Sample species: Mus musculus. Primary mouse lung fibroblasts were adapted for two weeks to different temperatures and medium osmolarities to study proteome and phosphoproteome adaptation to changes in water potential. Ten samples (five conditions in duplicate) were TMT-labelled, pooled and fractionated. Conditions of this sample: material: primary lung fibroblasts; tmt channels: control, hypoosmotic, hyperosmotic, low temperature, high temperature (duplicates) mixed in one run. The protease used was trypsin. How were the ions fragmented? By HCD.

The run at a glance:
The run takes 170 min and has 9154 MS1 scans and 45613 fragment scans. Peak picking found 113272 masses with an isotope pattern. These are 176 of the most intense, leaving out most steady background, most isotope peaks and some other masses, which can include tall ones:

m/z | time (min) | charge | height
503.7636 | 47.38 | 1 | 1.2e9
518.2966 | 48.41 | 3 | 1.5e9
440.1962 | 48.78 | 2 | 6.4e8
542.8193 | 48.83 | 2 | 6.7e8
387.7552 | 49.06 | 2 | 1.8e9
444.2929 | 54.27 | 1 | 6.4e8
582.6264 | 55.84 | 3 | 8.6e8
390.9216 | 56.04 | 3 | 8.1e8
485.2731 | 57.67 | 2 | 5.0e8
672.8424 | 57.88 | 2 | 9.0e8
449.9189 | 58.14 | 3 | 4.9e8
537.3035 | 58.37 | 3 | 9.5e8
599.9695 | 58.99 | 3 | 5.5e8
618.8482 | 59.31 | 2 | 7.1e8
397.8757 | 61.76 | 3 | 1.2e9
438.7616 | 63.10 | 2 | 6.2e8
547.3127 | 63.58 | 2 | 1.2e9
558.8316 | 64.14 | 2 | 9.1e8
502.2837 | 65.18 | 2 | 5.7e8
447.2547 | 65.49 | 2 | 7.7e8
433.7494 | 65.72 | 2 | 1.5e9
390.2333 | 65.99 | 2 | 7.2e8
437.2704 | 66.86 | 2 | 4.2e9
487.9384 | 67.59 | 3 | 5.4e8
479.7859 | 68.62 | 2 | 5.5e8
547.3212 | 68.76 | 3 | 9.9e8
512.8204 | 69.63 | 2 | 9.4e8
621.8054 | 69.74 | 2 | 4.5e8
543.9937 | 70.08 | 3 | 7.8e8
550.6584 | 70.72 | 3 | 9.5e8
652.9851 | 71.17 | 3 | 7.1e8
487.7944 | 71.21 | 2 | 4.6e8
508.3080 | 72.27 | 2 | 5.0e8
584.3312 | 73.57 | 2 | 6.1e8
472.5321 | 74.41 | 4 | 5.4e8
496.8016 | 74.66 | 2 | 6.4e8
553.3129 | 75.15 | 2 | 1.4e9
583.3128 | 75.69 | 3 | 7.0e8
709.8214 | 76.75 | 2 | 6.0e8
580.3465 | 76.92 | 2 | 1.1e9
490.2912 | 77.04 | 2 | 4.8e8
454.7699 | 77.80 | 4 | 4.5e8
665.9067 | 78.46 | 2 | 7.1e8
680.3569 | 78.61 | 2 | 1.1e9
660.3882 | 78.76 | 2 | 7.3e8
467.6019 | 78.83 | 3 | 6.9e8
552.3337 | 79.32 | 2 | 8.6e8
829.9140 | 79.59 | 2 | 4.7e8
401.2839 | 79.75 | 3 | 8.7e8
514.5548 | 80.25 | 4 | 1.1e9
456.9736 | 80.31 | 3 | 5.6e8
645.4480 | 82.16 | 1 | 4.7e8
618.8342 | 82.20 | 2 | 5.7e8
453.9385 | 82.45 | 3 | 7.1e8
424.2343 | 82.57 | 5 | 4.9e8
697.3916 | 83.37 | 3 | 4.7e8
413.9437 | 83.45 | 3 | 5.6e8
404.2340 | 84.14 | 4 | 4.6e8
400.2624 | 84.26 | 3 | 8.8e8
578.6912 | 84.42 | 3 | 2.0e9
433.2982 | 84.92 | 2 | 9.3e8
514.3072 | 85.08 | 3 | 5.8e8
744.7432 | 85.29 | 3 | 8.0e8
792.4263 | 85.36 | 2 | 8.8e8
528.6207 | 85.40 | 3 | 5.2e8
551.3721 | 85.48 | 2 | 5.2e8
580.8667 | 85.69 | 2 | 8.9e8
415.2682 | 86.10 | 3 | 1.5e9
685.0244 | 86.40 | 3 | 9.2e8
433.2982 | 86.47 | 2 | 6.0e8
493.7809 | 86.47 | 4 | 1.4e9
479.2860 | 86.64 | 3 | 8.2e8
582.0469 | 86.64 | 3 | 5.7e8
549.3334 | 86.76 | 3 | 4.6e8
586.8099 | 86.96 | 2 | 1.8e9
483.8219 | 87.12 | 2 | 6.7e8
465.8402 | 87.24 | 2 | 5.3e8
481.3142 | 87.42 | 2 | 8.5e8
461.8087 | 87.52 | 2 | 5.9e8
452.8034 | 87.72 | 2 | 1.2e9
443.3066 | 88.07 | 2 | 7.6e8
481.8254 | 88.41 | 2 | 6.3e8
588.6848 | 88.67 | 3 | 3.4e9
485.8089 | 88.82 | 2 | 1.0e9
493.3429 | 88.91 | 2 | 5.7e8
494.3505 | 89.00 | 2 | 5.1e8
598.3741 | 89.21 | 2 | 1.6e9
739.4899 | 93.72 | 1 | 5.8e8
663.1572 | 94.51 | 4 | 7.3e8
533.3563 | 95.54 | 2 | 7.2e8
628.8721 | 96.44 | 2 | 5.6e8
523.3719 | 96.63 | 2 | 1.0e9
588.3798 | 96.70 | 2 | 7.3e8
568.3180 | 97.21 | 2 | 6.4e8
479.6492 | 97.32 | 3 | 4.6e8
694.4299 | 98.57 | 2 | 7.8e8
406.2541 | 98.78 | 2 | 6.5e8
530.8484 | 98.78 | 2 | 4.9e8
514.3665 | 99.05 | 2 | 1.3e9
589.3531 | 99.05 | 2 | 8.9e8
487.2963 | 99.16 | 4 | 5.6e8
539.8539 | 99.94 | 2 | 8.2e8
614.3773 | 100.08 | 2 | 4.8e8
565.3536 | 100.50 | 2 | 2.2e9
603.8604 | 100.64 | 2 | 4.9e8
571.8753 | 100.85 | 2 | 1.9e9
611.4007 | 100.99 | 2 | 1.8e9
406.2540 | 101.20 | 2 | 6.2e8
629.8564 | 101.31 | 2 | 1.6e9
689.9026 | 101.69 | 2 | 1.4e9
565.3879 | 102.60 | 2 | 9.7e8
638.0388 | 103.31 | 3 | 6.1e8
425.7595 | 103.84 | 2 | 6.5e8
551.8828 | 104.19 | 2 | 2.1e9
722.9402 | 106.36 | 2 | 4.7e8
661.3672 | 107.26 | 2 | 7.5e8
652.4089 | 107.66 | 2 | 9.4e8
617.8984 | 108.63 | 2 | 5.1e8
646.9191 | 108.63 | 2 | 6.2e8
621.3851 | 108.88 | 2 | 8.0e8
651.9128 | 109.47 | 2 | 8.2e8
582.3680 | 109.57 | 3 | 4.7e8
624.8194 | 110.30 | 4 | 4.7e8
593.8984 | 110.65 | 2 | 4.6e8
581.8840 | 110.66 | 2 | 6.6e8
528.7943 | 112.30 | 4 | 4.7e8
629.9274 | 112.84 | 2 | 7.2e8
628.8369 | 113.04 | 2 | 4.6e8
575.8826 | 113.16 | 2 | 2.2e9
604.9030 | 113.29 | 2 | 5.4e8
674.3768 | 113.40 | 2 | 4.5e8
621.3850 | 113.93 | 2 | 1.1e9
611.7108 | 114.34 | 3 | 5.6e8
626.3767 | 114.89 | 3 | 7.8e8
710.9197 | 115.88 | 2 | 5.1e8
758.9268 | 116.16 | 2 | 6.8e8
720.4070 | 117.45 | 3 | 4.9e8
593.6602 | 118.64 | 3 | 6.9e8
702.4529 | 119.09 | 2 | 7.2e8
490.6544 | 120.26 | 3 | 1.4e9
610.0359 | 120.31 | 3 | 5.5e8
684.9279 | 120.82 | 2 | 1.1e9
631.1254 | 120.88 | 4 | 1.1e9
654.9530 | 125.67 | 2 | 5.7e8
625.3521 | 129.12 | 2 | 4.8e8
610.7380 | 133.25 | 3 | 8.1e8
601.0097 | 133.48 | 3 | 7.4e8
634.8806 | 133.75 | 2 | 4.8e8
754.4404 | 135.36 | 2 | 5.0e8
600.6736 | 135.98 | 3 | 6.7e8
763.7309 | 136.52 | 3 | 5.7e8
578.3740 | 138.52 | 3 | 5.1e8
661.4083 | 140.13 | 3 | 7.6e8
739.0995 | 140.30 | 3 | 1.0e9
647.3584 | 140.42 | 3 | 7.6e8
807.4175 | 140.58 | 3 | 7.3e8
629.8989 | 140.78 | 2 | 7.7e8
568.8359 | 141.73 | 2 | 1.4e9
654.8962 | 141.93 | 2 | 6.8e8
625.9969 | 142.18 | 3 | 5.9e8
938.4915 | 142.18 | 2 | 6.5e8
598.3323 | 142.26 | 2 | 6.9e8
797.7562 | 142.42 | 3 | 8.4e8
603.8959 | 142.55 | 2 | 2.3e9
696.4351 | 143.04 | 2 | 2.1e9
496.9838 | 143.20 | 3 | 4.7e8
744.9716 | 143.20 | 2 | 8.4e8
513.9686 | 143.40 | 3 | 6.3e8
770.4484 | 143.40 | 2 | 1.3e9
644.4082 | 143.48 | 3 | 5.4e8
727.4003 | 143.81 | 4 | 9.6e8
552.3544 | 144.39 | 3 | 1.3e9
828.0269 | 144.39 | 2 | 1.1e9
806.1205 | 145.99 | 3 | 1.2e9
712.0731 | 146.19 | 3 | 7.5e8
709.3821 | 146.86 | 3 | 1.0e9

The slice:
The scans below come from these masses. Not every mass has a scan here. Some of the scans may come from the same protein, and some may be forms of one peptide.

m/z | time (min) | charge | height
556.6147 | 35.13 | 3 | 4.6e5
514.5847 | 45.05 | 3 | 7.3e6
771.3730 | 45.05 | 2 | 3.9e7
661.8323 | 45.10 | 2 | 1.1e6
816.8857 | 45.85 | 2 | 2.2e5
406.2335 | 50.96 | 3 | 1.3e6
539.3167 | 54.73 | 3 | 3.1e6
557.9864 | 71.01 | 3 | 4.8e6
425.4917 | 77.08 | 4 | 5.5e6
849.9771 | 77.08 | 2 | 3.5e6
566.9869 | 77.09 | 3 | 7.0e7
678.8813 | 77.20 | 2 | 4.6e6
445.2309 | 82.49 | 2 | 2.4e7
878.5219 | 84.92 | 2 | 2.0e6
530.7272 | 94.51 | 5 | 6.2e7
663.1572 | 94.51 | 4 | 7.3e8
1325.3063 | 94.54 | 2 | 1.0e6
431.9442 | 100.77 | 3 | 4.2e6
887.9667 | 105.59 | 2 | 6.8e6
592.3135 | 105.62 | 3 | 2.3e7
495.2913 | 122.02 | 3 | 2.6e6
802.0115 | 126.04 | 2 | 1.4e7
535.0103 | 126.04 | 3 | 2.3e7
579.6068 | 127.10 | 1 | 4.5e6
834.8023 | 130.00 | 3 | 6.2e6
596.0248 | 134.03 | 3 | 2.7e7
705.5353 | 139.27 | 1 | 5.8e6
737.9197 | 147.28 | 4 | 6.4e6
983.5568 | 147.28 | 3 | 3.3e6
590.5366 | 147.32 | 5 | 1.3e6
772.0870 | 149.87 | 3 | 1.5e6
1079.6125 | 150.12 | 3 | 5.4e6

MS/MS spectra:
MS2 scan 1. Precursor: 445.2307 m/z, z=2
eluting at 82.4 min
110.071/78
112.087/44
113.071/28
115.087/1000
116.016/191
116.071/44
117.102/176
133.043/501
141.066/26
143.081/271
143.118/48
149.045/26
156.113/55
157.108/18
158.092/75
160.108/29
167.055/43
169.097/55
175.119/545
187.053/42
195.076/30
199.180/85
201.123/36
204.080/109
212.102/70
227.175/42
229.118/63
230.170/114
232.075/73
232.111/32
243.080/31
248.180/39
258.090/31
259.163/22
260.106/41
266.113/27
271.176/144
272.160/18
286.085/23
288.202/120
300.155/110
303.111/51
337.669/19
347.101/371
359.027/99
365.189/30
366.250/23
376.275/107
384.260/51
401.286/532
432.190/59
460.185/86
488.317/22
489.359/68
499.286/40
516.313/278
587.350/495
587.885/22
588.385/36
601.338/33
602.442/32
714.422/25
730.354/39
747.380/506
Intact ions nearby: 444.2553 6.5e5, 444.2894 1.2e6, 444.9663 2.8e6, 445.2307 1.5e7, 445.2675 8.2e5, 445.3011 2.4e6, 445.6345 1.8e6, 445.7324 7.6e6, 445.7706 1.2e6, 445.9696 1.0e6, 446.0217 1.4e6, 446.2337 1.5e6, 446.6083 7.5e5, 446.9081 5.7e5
Peptide candidates: unassigned

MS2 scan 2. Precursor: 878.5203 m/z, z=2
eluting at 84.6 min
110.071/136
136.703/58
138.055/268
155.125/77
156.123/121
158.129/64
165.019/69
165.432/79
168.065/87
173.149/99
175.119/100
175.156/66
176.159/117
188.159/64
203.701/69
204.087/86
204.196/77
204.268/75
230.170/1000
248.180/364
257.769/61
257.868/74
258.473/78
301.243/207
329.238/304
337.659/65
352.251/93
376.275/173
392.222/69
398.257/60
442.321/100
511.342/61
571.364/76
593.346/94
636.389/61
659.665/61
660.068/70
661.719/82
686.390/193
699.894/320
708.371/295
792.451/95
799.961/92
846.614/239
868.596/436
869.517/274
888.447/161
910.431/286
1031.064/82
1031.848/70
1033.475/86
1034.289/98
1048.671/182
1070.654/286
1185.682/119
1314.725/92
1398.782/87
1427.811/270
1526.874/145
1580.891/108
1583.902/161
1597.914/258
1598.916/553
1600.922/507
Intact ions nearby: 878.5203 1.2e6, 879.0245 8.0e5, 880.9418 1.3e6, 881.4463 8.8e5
Peptide candidates:
#1 (tmt)-VLEDSDLK(tmt)K(tmt), carrying a sodium ion in place of a proton (+21.982 Da) at an undetermined site 90%
Protein: Endoplasmic reticulum chaperone BiP (Hspa5, P20029)
Annotation:
230.17	whole tag
301.24	a1
329.24	b1
376.28	y1
442.32	b2
571.36	b3
593.35	y6^2
708.37	b4
846.61	y3
869.52	parent-H2O^2
910.43	b6
1048.67	y5
1185.68	y6
1314.73	y7
1427.81	y8

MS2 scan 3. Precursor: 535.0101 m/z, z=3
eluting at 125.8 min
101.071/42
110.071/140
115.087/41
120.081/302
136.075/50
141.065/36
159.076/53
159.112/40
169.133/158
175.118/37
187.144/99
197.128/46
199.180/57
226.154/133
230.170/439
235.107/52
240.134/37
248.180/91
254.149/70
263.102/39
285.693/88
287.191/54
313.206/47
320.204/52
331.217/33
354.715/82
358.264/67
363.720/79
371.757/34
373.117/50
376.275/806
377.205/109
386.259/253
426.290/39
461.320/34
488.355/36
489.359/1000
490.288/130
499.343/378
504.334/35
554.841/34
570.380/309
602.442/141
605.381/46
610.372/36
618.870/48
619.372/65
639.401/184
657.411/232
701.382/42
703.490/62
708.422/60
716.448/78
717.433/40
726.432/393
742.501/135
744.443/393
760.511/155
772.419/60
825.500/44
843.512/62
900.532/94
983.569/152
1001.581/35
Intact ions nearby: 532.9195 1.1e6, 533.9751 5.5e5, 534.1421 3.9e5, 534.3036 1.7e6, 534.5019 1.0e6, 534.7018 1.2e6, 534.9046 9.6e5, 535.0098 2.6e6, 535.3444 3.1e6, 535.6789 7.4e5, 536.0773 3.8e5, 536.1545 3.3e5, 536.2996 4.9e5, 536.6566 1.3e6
Peptide candidates:
#1 (tmt)-GVIASSVGTILK(tmt) 99%
Protein: CTP synthase 1 (Ctps1, P70698)
Annotation:
141.07	int(AS-H2O)
159.08	int(AS)
230.17	whole tag
287.19	b1
358.26	a2
371.76	y5-H2O^2
376.28	y1
386.26	b2
489.36	y2
499.34	b3
570.38	b4
602.44	y3
639.40	b5-H2O
657.41	b5
703.49	y4
716.45	a6
726.43	b6-H2O
742.50	y5-H2O
744.44	b6
760.51	y5
825.50	b7-H2O
843.51	b7
900.53	b8
983.57	b9-H2O
1001.58	b9

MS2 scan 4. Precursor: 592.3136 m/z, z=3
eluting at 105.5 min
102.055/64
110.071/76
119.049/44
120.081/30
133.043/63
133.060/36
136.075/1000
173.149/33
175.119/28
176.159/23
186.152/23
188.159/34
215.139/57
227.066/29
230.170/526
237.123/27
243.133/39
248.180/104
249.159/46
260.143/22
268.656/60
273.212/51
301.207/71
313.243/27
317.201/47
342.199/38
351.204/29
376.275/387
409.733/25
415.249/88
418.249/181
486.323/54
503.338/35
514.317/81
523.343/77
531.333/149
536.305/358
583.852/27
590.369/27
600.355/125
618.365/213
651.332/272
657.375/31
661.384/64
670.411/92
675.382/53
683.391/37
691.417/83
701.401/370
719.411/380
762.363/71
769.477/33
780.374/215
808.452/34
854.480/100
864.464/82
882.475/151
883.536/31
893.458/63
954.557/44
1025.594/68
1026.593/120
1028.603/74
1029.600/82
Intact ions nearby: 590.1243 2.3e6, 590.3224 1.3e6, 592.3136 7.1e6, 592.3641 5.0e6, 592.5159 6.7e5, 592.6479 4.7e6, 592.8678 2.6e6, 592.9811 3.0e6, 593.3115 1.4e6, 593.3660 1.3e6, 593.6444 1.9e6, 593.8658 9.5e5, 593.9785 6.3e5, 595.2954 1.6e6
Peptide candidates:
#1 (tmt)-STLSTYLEDC(cam)K(tmt) 99%
Protein: COMM domain-containing protein 3 (Commd3, Q63829)
Annotation:
102.06	imm(E)
133.04	imm(C(cam))
136.08	imm(Y)
215.14	int(TL)
230.17	whole tag
243.13	int(LE)
260.14	y2-NH3^2
268.66	y2^2
317.20	b1
376.28	y1
418.25	b2
503.34	a3
531.33	b3
536.31	y2
590.37	a4
600.36	b4-H2O
618.37	b4
651.33	y3
691.42	a5
701.40	b5-H2O
719.41	b5
762.36	y4-H2O
780.37	y4
854.48	a6
864.46	b6-H2O
882.48	b6
893.46	y5

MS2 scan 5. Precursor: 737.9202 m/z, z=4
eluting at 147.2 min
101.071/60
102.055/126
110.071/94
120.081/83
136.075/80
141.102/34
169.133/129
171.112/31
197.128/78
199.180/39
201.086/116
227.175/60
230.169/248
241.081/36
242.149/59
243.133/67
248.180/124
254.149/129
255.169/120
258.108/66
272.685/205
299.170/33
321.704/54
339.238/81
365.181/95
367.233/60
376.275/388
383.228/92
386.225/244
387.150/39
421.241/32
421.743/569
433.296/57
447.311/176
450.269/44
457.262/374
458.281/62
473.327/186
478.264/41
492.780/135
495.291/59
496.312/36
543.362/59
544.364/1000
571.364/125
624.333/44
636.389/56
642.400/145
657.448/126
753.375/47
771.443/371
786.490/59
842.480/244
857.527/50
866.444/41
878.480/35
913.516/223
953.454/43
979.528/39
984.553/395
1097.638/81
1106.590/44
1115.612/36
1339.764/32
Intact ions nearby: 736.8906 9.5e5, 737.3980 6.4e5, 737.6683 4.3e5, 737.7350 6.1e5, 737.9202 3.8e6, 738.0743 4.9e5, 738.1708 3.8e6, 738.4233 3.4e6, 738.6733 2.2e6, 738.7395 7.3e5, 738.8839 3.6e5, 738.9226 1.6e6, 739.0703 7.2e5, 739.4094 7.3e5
Peptide candidates:
#1 (tmt)-EVLAEAAAILEPVGLQEEAELPAK(tmt) 99%
Protein: Outer kinetochore KNL1 complex subunit ZWINT (Zwint, Q9CQU5)
Annotation:
101.07	imm(Q)
102.06	imm(E)
169.13	int(PV-CO)
171.11	int(GL)
197.13	int(PV)
199.18	int(IL-CO)
201.09	int(AE)
227.18	int(IL)
230.17	whole tag
242.15	int(LQ)
243.13	int(LE)
254.15	int(PVG)
258.11	int(QE)
272.69	y3^2
299.17	int(GLQ)
367.23	int(PVGL)
376.28	y1
387.15	int(QEE)
447.31	y2
458.28	b2
495.29	int(PVGLQ)
544.36	y3
571.36	b3
624.33	int(PVGLQE)
642.40	b4
657.45	y4
771.44	b5
786.49	y5
842.48	b6
857.53	y6
913.52	b7
984.55	b8
1097.64	b9
1115.61	y8
1339.76	b11

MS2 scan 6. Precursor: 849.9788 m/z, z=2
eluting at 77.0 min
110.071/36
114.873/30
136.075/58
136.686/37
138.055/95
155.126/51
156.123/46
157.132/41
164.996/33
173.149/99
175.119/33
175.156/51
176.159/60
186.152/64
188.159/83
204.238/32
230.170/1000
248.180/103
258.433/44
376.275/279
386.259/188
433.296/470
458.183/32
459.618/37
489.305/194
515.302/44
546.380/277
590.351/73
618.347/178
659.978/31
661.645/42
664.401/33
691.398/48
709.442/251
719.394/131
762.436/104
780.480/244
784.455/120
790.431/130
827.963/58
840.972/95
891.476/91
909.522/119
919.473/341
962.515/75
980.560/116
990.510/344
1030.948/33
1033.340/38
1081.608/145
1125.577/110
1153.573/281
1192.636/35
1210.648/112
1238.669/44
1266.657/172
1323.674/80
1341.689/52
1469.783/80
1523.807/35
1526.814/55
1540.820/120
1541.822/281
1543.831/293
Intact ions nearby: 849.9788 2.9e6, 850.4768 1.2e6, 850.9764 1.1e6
Peptide candidates:
#1 MK(tmt)ETAEAYLGK(tmt) 99%
Protein: Endoplasmic reticulum chaperone BiP (Hspa5, P20029)
Annotation:
136.08	imm(Y)
230.17	whole tag
376.28	y1
433.30	y2
489.31	b2
546.38	y3
590.35	a3
618.35	b3
691.40	a4
709.44	y4
719.39	b4
762.44	a5
780.48	y5
784.46	y10^2
790.43	b5
840.97	parent-H2O^2
891.48	a6
909.52	y6
919.47	b6
962.52	a7
980.56	y7
990.51	b7
1081.61	y8
1125.58	a8
1153.57	b8
1192.64	y9-H2O
1210.65	y9
1238.67	a9
1266.66	b9
1323.67	b10

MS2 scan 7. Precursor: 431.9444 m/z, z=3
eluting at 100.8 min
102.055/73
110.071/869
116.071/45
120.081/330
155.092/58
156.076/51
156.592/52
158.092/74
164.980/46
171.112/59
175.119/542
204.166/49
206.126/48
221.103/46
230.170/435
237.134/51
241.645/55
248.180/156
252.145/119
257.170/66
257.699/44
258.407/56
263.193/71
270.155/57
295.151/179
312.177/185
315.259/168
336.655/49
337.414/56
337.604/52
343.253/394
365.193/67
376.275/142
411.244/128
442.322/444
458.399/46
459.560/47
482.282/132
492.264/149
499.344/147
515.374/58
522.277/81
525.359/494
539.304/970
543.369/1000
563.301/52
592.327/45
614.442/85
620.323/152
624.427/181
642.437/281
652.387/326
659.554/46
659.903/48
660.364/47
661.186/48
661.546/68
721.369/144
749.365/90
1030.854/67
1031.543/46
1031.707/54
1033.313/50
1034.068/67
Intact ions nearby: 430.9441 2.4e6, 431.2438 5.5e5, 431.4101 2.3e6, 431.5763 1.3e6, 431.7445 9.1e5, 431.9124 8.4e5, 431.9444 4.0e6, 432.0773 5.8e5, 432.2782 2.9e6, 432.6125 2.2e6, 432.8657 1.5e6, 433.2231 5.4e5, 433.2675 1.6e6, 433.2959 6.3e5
Peptide candidates:
#1 (tmt)-IVTVLGAVHR 99%
Protein: Platelet-activating factor acetylhydrolase 2, cytoplasmic (Pafah2, Q8VDG7)
Annotation:
110.07	imm(H)
156.59	y2^2
158.09	y1-NH3
171.11	int(LG)
175.12	y1
206.13	y3^2
230.17	whole tag
237.13	int(VH)
241.65	y4^2
270.16	y5^2
295.15	y2-NH3
312.18	y2
315.26	a1
343.25	b1
365.19	int(GAVH)
411.24	y3
442.32	b2
482.28	y4
515.37	a3
522.28	y5-NH3
525.36	b3-H2O
539.30	y5
543.37	b3
614.44	a4
624.43	b4-H2O
642.44	b4
652.39	y6

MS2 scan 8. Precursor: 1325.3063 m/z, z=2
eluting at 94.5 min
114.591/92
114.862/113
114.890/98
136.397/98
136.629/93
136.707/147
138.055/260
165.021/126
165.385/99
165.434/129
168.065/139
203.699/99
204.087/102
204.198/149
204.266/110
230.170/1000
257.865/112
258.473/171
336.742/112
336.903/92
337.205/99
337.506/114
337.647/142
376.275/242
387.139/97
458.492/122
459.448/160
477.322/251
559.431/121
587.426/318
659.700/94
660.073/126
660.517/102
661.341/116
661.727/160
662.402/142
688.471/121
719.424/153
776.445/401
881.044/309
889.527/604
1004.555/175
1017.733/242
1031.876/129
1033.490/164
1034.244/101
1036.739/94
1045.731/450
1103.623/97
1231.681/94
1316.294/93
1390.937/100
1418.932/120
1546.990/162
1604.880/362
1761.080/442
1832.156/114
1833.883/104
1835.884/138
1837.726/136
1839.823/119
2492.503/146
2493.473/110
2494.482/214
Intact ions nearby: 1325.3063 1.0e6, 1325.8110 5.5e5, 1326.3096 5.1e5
Peptide candidates:
#1 (tmt)-K(tmt)TK(tmt)PYIQVDIGGGQTK(tmt) 99%
Protein: Endoplasmic reticulum chaperone BiP (Hspa5, P20029)
Annotation:
230.17	whole tag
376.28	y1
477.32	y2
559.43	a1
587.43	b1
662.40	y4
688.47	b2
719.42	y5
776.45	y6
881.04	b9^2
889.53	y7
1004.56	y8
1017.73	a3
1045.73	b3
1103.62	y9
1231.68	y10
1316.29	parent-H2O^2
1390.94	a6
1418.93	b6
1546.99	b7
1604.88	y13
1761.08	b9

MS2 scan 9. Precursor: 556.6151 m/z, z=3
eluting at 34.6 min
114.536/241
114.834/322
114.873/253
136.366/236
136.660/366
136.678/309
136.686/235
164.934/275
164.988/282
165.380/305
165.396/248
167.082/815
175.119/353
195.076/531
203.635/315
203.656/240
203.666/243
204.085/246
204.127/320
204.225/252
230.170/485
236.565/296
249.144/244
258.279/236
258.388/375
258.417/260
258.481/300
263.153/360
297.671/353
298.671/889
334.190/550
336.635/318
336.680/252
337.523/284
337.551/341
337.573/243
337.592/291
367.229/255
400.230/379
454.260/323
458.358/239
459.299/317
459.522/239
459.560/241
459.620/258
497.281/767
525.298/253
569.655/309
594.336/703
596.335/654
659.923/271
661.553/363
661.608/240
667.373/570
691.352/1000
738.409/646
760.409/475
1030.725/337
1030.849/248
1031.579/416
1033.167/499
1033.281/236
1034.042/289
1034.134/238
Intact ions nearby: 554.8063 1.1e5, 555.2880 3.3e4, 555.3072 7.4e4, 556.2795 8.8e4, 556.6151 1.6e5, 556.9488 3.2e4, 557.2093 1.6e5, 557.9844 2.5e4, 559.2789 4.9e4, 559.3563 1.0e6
Peptide candidates: no reliable match

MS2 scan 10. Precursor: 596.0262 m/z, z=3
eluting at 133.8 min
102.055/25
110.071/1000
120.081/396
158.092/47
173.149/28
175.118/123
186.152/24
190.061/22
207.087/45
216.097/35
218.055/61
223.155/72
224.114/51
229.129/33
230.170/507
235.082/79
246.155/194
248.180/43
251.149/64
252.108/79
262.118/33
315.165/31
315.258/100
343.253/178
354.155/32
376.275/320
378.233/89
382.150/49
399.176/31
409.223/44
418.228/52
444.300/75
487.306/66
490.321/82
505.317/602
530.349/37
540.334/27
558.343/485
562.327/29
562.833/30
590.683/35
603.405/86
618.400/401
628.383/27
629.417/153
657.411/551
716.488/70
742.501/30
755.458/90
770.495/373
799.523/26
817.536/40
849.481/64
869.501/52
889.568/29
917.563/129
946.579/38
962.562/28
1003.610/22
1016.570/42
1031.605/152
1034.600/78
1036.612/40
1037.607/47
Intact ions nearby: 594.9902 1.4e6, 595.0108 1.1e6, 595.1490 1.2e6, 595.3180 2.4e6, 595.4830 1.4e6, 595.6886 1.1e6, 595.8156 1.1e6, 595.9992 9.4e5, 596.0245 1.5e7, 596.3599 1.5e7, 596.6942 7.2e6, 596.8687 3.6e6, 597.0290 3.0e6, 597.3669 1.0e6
Peptide candidates:
#1 (tmt)-LTNVLFNHLEK(tmt) 99%
Protein: RNA polymerase II-associated protein 3 (Rpap3, Q9D706)
Annotation:
102.06	imm(E)
110.07	imm(H)
120.08	imm(F)
216.10	int(TN)
223.16	int(HL-CO)
224.11	int(NH-CO)
230.17	whole tag
251.15	int(HL)
252.11	int(NH)
262.12	int(FN)
315.17	int(TNV)
315.26	a1
343.25	b1
376.28	y1
378.23	y4^2
399.18	int(FNH)
444.30	b2
487.31	y2-H2O
505.32	y2
530.35	a3
540.33	b3-H2O
558.34	b3
618.40	y3
629.42	a4
657.41	b4
742.50	a5
755.46	y4
770.50	b5
869.50	y5
889.57	a6
917.56	b6
1003.61	a7
1016.57	y6
1031.61	b7
Probable second peptide in the scan: (tmt)-LFILTEAR [z=2] - y1 175.12, y2 246.16, b2 490.32, b3 603.41, b4 716.49, b5 817.54, y7 849.48, b6 946.58

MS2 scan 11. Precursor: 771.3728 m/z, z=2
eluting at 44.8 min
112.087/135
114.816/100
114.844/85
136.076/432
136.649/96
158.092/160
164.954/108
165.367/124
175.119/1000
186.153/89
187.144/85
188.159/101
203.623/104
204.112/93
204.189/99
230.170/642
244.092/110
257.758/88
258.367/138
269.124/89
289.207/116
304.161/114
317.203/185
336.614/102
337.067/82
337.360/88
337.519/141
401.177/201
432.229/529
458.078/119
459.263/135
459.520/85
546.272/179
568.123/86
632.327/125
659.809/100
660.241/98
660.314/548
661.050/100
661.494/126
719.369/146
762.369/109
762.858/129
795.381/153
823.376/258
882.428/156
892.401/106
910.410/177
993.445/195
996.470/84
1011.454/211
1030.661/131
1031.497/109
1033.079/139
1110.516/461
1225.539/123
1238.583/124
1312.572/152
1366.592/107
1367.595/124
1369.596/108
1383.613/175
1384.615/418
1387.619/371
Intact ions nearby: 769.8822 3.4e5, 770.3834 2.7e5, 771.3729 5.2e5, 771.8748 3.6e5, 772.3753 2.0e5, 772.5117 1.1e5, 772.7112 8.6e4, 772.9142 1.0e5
Peptide candidates:
#1 (tmt)-SDNNYSTLNER 99%
Protein: Isoform 2 of Catenin delta-1 (Ctnnd1, P30999-2)
Annotation:
112.09	imm(R-NH3)
136.08	imm(Y)
158.09	y1-NH3
175.12	y1
230.17	whole tag
244.09	int(NE)
289.21	a1
304.16	y2
317.20	b1
401.18	y3-NH3
432.23	b2
546.27	b3
660.31	b4
719.37	y6
762.37	parent-H2O^2
762.86	parent-NH3^2
795.38	a5
823.38	b5
882.43	y7
892.40	b6-H2O
910.41	b6
993.45	b7-H2O
996.47	y8
1011.45	b7
1110.52	y9
1225.54	y10
1238.58	b9

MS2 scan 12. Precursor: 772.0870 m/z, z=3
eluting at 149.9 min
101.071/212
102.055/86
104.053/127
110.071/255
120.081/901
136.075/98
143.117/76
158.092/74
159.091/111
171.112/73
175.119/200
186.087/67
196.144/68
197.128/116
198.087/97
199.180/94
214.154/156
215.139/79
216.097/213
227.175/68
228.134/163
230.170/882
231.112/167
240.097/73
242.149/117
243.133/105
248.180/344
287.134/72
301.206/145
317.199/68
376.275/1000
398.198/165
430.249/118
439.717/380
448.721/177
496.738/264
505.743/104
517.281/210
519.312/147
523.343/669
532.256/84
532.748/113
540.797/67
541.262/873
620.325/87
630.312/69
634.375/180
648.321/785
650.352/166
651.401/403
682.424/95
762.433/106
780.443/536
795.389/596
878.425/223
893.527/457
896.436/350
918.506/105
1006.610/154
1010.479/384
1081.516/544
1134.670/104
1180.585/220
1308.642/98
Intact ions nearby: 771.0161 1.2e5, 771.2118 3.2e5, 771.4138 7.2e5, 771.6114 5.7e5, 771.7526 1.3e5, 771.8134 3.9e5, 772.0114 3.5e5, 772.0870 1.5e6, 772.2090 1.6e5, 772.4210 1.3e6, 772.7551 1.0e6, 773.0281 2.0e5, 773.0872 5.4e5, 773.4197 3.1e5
Peptide candidates:
#1 (tmt)-AESMFTNAVQILEQFK(tmt) 99%
Protein: GPI ethanolamine phosphate transferase 1 (Pign, Q9R1S3)
Annotation:
101.07	imm(Q)
102.06	imm(E)
104.05	imm(M)
120.08	imm(F)
143.12	int(AV-CO)
158.09	int(NA-CO)
171.11	int(AV)
186.09	int(NA)
198.09	int(TN-H2O)
199.18	int(IL-CO)
214.15	int(QI-CO)
215.14	int(LE-CO)
216.10	int(TN)
227.18	int(IL)
228.13	int(VQ)
230.17	whole tag
242.15	int(QI)
243.13	int(LE)
287.13	int(TNA)
301.21	b1
376.28	y1
430.25	b2
517.28	b3
523.34	y2
620.33	a4
630.31	b4-H2O
634.38	y3-NH3
648.32	b4
651.40	y3
762.43	y4-H2O
780.44	y4
795.39	b5
878.43	b6-H2O
893.53	y5
896.44	b6
1006.61	y6
1010.48	b7
1081.52	b8
1134.67	y7
1180.59	b9
1308.64	b10

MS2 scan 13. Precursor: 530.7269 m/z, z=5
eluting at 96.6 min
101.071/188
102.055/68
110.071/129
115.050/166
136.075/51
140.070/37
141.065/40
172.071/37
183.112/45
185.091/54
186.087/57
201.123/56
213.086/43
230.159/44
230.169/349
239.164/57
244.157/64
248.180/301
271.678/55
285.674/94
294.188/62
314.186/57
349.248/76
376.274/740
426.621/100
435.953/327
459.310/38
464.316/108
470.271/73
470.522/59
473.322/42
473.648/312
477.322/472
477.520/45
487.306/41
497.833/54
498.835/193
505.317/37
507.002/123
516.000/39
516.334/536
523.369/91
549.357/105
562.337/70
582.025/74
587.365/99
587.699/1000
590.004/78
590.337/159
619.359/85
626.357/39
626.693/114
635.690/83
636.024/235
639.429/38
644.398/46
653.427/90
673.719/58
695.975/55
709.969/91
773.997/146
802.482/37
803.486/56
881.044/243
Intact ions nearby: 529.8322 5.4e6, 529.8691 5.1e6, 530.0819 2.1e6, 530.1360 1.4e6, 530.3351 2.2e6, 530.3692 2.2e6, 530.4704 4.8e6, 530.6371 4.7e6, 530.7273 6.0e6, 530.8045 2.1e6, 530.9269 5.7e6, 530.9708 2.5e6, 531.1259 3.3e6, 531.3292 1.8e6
The same neutral mass as scan 8, in a different charge state, but 2 min later. Recurring here: scan 8's b9^2, y1 and y2.
Peptide candidates:
#1 (tmt)-K(tmt)TK(tmt)PYIQVDIGGGQTK(tmt) 99%
Protein: Endoplasmic reticulum chaperone BiP (Hspa5, P20029)
Annotation:
101.07	imm(Q)
115.05	int(GG)
136.08	imm(Y)
172.07	int(GGG)
186.09	int(GQ)
230.16	y2-H2O^2
230.17	whole tag
239.16	y2^2
294.19	y3-H2O^2
349.25	b3^3
376.27	y1
435.95	b5^3
459.31	y2-H2O
473.65	b6^3
477.32	y2
516.33	b7^3
523.37	b3^2
549.36	b8^3
587.37	y3-H2O
587.70	b9^3
644.40	b11^3
653.43	b5^2
709.97	b6^2
774.00	b7^2
881.04	b9^2

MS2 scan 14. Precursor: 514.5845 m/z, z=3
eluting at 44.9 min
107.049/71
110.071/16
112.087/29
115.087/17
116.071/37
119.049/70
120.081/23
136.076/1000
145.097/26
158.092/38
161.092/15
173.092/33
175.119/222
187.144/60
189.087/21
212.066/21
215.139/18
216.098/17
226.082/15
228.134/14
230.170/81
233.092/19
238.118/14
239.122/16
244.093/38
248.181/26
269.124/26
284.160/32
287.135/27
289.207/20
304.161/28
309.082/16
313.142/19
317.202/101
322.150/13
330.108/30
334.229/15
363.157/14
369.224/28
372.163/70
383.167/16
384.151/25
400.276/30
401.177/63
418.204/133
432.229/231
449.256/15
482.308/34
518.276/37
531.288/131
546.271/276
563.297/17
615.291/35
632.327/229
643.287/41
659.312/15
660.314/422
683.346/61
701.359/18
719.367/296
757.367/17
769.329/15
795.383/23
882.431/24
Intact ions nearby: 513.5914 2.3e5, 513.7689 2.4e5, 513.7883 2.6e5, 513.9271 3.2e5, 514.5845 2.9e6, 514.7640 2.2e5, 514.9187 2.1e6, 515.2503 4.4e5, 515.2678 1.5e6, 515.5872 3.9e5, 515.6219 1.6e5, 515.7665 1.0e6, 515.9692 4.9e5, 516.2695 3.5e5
Same neutral mass as scan 11, at another charge and at about the same time. Shared peaks include scan 11's b1, b2, b3, b4, y1, y2, y6 and y7.
Peptide candidates:
#1 (tmt)-SDNNYSTLNER 99%
Protein: Isoform 2 of Catenin delta-1 (Ctnnd1, P30999-2)
Annotation:
112.09	imm(R-NH3)
136.08	imm(Y)
158.09	y1-NH3
161.09	int(ST-CO)
175.12	y1
187.14	int(TL-CO)
189.09	int(ST)
215.14	int(TL)
216.10	int(NE-CO)
226.08	int(NE-H2O)
228.13	int(LN)
230.17	whole tag
244.09	int(NE)
287.14	y2-NH3
289.21	a1
304.16	y2
317.20	b1
401.18	y3-NH3
418.20	y3
432.23	b2
518.28	a3
531.29	y4
546.27	b3
643.29	b4-NH3
660.31	b4
701.36	y6-H2O
719.37	y6
882.43	y7

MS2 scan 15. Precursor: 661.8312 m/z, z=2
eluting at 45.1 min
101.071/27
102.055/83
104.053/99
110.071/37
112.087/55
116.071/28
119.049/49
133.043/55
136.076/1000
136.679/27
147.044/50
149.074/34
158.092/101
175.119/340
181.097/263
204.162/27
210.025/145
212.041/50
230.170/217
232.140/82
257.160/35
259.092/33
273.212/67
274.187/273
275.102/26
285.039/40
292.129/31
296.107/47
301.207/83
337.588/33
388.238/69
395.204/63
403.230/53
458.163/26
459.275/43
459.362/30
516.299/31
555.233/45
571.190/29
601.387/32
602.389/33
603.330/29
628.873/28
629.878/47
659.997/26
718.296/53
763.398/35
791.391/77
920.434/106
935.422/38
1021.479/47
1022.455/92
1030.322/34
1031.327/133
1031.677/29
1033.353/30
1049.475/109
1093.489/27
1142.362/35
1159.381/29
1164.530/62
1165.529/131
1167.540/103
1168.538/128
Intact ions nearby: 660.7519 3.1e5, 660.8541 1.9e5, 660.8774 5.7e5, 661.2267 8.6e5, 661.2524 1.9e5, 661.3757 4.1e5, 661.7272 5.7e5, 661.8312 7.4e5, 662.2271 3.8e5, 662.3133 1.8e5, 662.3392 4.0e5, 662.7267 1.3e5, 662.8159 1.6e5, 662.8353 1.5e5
Peptide candidates:
#1 (tmt)-ASAGSGMEEVR 99%
Protein: Transmembrane protein 47 (Tmem47, Q9JJG6)
Annotation:
102.06	imm(E)
104.05	imm(M)
112.09	imm(R-NH3)
158.09	y1-NH3
175.12	y1
230.17	whole tag
257.16	y2-NH3
273.21	a1
274.19	y2
301.21	b1
388.24	b2
403.23	y3
459.28	b3
516.30	b4
603.33	b5
763.40	a7
791.39	b7
920.43	b8
935.42	y9
1021.48	a9
1022.46	y10
1049.48	b9

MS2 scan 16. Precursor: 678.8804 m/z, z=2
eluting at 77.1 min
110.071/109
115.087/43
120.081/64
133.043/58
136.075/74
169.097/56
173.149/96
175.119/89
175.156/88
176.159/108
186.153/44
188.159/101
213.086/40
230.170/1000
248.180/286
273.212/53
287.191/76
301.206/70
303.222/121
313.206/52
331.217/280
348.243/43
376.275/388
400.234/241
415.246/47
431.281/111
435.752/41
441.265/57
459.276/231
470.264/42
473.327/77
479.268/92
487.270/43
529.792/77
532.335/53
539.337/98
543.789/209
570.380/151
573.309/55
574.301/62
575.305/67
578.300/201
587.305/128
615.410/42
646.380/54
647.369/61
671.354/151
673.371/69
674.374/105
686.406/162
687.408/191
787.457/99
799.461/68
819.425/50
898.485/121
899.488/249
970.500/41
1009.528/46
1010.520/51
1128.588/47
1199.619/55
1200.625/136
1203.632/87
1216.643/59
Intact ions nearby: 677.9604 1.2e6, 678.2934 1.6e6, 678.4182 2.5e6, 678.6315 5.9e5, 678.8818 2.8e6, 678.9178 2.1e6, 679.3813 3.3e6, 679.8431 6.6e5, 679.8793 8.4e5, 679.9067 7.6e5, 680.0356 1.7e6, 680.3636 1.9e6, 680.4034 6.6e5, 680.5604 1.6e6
Peptide candidates:
#1 (tmt)-TQPDFYK(tmt) 65%
#2 other 35%
Protein: Microtubule-associated serine/threonine-protein kinase 4 (Mast4, Q811L6), if the peptide is right
Annotation:
120.08	imm(F)
136.08	imm(Y)
230.17	whole tag
303.22	a1
331.22	b1
376.28	y1
431.28	a2
441.27	b2-H2O
459.28	b2
539.34	y2
671.35	b4
686.41	y3
898.49	y5
Probable second peptide in the scan: (tmt)-AGESVLPPK(tmt) [z=2] - y2 473.33, b3 487.27, y3 570.38, b4 574.30, b5 673.37

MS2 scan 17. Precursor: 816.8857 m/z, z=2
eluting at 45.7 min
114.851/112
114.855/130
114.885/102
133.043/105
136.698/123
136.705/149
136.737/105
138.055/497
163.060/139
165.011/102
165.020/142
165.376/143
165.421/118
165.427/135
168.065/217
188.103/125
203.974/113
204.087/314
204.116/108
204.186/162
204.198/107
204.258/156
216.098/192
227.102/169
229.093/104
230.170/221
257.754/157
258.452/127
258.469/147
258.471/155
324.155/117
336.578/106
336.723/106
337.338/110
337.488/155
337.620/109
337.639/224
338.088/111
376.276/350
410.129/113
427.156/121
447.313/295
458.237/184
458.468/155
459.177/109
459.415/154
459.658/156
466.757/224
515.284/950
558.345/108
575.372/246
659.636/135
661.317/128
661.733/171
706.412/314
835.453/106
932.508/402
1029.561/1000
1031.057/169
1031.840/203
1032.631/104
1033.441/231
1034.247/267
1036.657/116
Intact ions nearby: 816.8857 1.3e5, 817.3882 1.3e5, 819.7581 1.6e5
Peptide candidates:
#1 NTNGGC(cam)PPEMQAK(tmt) 99%
Protein: Microtubule-associated serine/threonine-protein kinase 4 (Mast4, Q811L6)
Annotation:
133.04	imm(C(cam))
188.10	a2
216.10	b2
229.09	int(NGG)
230.17	whole tag
324.16	int(PPE)
376.28	y1
427.16	b5-NH3
447.31	y2
466.76	y6^2
515.28	y7^2
558.35	y3-NH3
575.37	y3
706.41	y4
835.45	y5
932.51	y6
1029.56	y7

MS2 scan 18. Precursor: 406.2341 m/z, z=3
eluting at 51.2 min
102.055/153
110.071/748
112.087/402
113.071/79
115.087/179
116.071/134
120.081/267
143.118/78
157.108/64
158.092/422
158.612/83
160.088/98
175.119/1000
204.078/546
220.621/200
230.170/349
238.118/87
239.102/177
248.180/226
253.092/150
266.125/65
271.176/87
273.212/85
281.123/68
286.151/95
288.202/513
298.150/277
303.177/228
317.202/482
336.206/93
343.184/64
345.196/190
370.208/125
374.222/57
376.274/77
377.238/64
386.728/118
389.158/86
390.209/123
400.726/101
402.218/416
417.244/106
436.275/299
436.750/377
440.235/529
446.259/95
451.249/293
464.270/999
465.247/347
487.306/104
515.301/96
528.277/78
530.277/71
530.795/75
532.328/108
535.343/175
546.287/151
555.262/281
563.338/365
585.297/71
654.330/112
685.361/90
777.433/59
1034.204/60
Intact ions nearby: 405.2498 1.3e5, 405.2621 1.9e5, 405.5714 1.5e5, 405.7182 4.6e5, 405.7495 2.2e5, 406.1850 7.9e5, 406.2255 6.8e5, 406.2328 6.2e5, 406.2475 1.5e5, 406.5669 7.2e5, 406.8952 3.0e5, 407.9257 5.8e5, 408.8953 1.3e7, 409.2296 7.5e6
Peptide candidates:
#1 (tmt)-DGLREEIR 99%
Protein: Syncoilin (Sync, Q9EPM5)
Annotation:
102.06	imm(E)
112.09	imm(R-NH3)
157.11	y1-H2O
158.09	y1-NH3
175.12	y1
230.17	whole tag
271.18	y2-NH3
288.20	y2
317.20	a1
336.21	b4^2
343.18	y5-NH3^2
345.20	b1
374.22	a2
400.73	b5^2
402.22	b2
417.24	y3
436.75	y7^2
465.25	b6^2
487.31	a3
515.30	b3
528.28	y4-H2O
546.29	y4
685.36	y5-NH3
Probable second peptide in the scan: (tmt)-SFVVDHQR [z=3] - y2 303.18, y3 440.24, b2 464.27, y4 555.26, b3 563.34, y5 654.33, b5 777.43

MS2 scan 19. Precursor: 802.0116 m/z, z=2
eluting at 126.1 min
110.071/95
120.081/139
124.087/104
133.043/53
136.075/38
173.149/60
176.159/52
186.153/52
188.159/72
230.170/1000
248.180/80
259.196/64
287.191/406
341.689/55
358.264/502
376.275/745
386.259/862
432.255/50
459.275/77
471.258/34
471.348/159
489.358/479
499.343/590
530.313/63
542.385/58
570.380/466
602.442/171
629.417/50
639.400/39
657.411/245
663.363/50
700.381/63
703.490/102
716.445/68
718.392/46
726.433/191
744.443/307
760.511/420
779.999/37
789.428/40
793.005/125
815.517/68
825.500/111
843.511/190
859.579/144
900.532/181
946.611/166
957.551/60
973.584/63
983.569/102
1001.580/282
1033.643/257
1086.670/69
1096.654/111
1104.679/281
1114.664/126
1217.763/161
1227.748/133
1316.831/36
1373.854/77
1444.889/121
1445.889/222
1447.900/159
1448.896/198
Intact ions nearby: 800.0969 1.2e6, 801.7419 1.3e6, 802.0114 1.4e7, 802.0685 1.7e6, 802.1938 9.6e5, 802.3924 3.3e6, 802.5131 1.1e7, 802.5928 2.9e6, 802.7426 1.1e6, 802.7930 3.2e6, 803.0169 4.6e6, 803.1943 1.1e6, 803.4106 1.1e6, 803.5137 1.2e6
The same neutral mass as scan 3, in a different charge state and at about the same time. Shared peaks include scan 3's b7, b8, b9, y1, y2, y3, y4 and y5.
Peptide candidates:
#1 (tmt)-GVIASSVGTILK(tmt) 99%
Protein: CTP synthase 1 (Ctps1, P70698)
Annotation:
230.17	whole tag
259.20	a1
287.19	b1
358.26	a2
376.28	y1
386.26	b2
471.35	a3
489.36	y2
499.34	b3
542.39	a4
570.38	b4
602.44	y3
629.42	a5
639.40	b5-H2O
657.41	b5
703.49	y4
716.45	a6
726.43	b6-H2O
744.44	b6
760.51	y5
793.01	parent-H2O^2
815.52	a7
825.50	b7-H2O
843.51	b7
859.58	y6
900.53	b8
946.61	y7
973.58	a9
983.57	b9-H2O
1001.58	b9
1033.64	y8
1086.67	y9-H2O
1096.65	b10-H2O
1104.68	y9
1114.66	b10
1217.76	y10
1227.75	b11
1316.83	y11

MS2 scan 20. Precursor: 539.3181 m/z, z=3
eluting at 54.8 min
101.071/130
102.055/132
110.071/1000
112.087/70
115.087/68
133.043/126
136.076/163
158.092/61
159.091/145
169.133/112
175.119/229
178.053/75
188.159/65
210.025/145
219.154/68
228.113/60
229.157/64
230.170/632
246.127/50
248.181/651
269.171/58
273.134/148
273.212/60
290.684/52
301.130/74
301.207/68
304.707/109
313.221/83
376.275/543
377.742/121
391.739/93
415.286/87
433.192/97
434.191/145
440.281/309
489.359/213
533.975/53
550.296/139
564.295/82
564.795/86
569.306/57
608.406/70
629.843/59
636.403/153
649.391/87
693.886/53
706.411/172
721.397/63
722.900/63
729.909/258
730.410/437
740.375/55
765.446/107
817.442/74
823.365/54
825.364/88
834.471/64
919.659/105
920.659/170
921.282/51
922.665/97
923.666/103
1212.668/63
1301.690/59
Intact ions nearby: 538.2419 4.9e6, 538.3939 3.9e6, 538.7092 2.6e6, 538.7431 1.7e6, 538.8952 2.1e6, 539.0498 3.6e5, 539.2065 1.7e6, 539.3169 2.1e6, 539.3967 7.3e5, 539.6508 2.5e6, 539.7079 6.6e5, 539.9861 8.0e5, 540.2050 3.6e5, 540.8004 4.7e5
Peptide candidates:
#1 (tmt)-ARPVEQGC(cam)LK(tmt) 99%
Protein: Microtubule-associated serine/threonine-protein kinase 4 (Mast4, Q811L6)
Annotation:
101.07	imm(Q)
102.06	imm(E)
112.09	imm(R-NH3)
133.04	imm(C(cam))
229.16	b2^2
230.17	whole tag
269.17	b3-NH3^2
273.21	a1
301.21	b1
376.28	y1
391.74	b5^2
440.28	b2-NH3
489.36	y2
564.30	b8^2
564.80	b8^2 iso1
636.40	b4-NH3
649.39	y3
706.41	y4
765.45	b5-NH3
817.44	y5-NH3
834.47	y5

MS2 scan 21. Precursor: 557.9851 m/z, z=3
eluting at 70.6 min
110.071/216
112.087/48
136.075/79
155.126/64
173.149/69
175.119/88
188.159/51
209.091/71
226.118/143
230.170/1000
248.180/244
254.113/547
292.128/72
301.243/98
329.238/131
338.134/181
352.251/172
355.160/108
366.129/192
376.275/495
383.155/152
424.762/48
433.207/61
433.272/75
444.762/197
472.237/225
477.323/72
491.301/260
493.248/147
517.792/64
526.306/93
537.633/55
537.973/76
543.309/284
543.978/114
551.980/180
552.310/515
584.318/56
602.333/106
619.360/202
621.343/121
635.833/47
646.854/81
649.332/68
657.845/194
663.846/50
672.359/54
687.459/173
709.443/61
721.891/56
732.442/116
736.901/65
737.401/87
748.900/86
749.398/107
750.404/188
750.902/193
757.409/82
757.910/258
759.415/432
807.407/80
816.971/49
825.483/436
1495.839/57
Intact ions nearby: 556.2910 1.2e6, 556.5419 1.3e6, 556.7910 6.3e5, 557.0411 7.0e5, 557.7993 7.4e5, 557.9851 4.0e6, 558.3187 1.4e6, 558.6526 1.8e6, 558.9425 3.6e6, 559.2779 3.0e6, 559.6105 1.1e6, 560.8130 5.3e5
Peptide candidates: unassigned

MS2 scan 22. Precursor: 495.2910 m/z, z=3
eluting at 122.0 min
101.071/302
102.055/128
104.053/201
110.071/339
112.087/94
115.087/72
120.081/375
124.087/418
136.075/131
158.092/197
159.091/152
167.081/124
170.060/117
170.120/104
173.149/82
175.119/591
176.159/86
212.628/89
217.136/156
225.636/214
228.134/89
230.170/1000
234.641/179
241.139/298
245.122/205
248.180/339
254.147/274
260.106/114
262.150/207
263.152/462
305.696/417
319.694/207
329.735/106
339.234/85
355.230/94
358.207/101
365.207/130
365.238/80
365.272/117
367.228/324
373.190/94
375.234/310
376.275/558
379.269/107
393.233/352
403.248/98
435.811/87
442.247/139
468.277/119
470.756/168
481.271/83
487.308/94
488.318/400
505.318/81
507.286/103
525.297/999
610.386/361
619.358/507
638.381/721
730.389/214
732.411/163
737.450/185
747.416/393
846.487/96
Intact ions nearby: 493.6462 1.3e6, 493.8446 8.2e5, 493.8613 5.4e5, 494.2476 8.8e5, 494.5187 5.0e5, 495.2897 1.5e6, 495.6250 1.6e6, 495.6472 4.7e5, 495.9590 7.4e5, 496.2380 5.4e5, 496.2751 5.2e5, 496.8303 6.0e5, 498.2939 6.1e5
Peptide candidates:
#1 (tmt)-HTGLVQMLLSR 99%
Protein: 2-5A-dependent ribonuclease (Rnasel, Q05921)
Annotation:
101.07	imm(Q)
104.05	imm(M)
110.07	imm(H)
112.09	imm(R-NH3)
158.09	y1-NH3
175.12	y1
225.64	b2-H2O^2
228.13	int(VQ)
230.17	whole tag
234.64	b2^2
245.12	y2-NH3
254.15	b3-H2O^2
260.11	int(QM)
262.15	y2
263.15	b3^2
319.69	b4^2
339.23	a1
358.21	y3-NH3
365.21	y6-H2O^2
367.23	b1
373.19	int(QML)
375.23	y3
468.28	b2
488.32	y4
507.29	b3-H2O
525.30	b3
610.39	a4
619.36	y5
638.38	b4
730.39	y6-NH3
737.45	b5
747.42	y6
846.49	y7

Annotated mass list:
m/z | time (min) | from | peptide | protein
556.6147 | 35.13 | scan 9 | unknown | -
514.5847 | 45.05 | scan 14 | (tmt)-SDNNYSTLNER | Ctnnd1
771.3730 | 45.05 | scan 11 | (tmt)-SDNNYSTLNER | Ctnnd1
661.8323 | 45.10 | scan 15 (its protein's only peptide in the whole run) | (tmt)-ASAGSGMEEVR | Tmem47 (rests on one peptide)
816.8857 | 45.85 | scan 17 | NTNGGC(cam)PPEMQAK(tmt) | Mast4
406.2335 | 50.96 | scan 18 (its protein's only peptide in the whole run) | (tmt)-DGLREEIR | Sync (rests on one peptide)
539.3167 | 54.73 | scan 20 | (tmt)-ARPVEQGC(cam)LK(tmt) | Mast4
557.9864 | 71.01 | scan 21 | unknown | -
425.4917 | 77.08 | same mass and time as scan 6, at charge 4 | MK(tmt)ETAEAYLGK(tmt) | Hspa5
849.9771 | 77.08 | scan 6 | MK(tmt)ETAEAYLGK(tmt) | Hspa5
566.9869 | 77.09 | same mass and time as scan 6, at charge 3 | MK(tmt)ETAEAYLGK(tmt) | Hspa5
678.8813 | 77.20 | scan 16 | (tmt)-TQPDFYK(tmt) (uncertain) | Mast4, if the peptide is right
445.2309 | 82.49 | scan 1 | unknown | -
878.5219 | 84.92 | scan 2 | (tmt)-VLEDSDLK(tmt)K(tmt) with a sodium ion in place of a proton (+21.982 Da); the site is not settled | Hspa5
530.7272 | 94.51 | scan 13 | (tmt)-K(tmt)TK(tmt)PYIQVDIGGGQTK(tmt) | Hspa5
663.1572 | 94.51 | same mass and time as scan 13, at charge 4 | (tmt)-K(tmt)TK(tmt)PYIQVDIGGGQTK(tmt) | Hspa5
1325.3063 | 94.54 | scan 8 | (tmt)-K(tmt)TK(tmt)PYIQVDIGGGQTK(tmt) | Hspa5
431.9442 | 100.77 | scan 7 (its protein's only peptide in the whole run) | (tmt)-IVTVLGAVHR | Pafah2 (rests on one peptide)
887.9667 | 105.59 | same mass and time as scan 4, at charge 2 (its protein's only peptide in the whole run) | (tmt)-STLSTYLEDC(cam)K(tmt) | Commd3 (rests on one peptide)
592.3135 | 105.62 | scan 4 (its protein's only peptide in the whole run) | (tmt)-STLSTYLEDC(cam)K(tmt) | Commd3 (rests on one peptide)
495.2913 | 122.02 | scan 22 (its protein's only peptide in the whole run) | (tmt)-HTGLVQMLLSR | Rnasel (rests on one peptide)
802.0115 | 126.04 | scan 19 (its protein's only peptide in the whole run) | (tmt)-GVIASSVGTILK(tmt) | Ctps1 (rests on one peptide)
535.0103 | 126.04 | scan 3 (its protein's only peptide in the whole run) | (tmt)-GVIASSVGTILK(tmt) | Ctps1 (rests on one peptide)
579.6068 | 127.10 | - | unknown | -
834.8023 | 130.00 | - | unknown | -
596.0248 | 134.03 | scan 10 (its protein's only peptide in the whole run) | (tmt)-LTNVLFNHLEK(tmt) | Rpap3 (rests on one peptide)
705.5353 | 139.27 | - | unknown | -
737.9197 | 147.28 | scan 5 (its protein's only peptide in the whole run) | (tmt)-EVLAEAAAILEPVGLQEEAELPAK(tmt) | Zwint (rests on one peptide)
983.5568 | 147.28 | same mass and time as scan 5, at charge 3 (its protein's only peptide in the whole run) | (tmt)-EVLAEAAAILEPVGLQEEAELPAK(tmt) | Zwint (rests on one peptide)
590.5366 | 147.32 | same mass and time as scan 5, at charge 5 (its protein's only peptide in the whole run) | (tmt)-EVLAEAAAILEPVGLQEEAELPAK(tmt) | Zwint (rests on one peptide)
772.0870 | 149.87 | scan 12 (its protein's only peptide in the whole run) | (tmt)-AESMFTNAVQILEQFK(tmt) | Pign (rests on one peptide)
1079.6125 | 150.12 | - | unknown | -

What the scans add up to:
- Scans 2, 6, 8 and 13: 3 peptides of Endoplasmic reticulum chaperone BiP (Hspa5, P20029). These scans cover residues 124-139, 154-164 and 346-354 of its 655 residues.
- Scans 17 and 20: 2 peptides of Microtubule-associated serine/threonine-protein kinase 4 (Mast4, Q811L6). These scans cover residues 1500-1509 and 2293-2305 of its 2618 residues. Scan 16 may belong here too.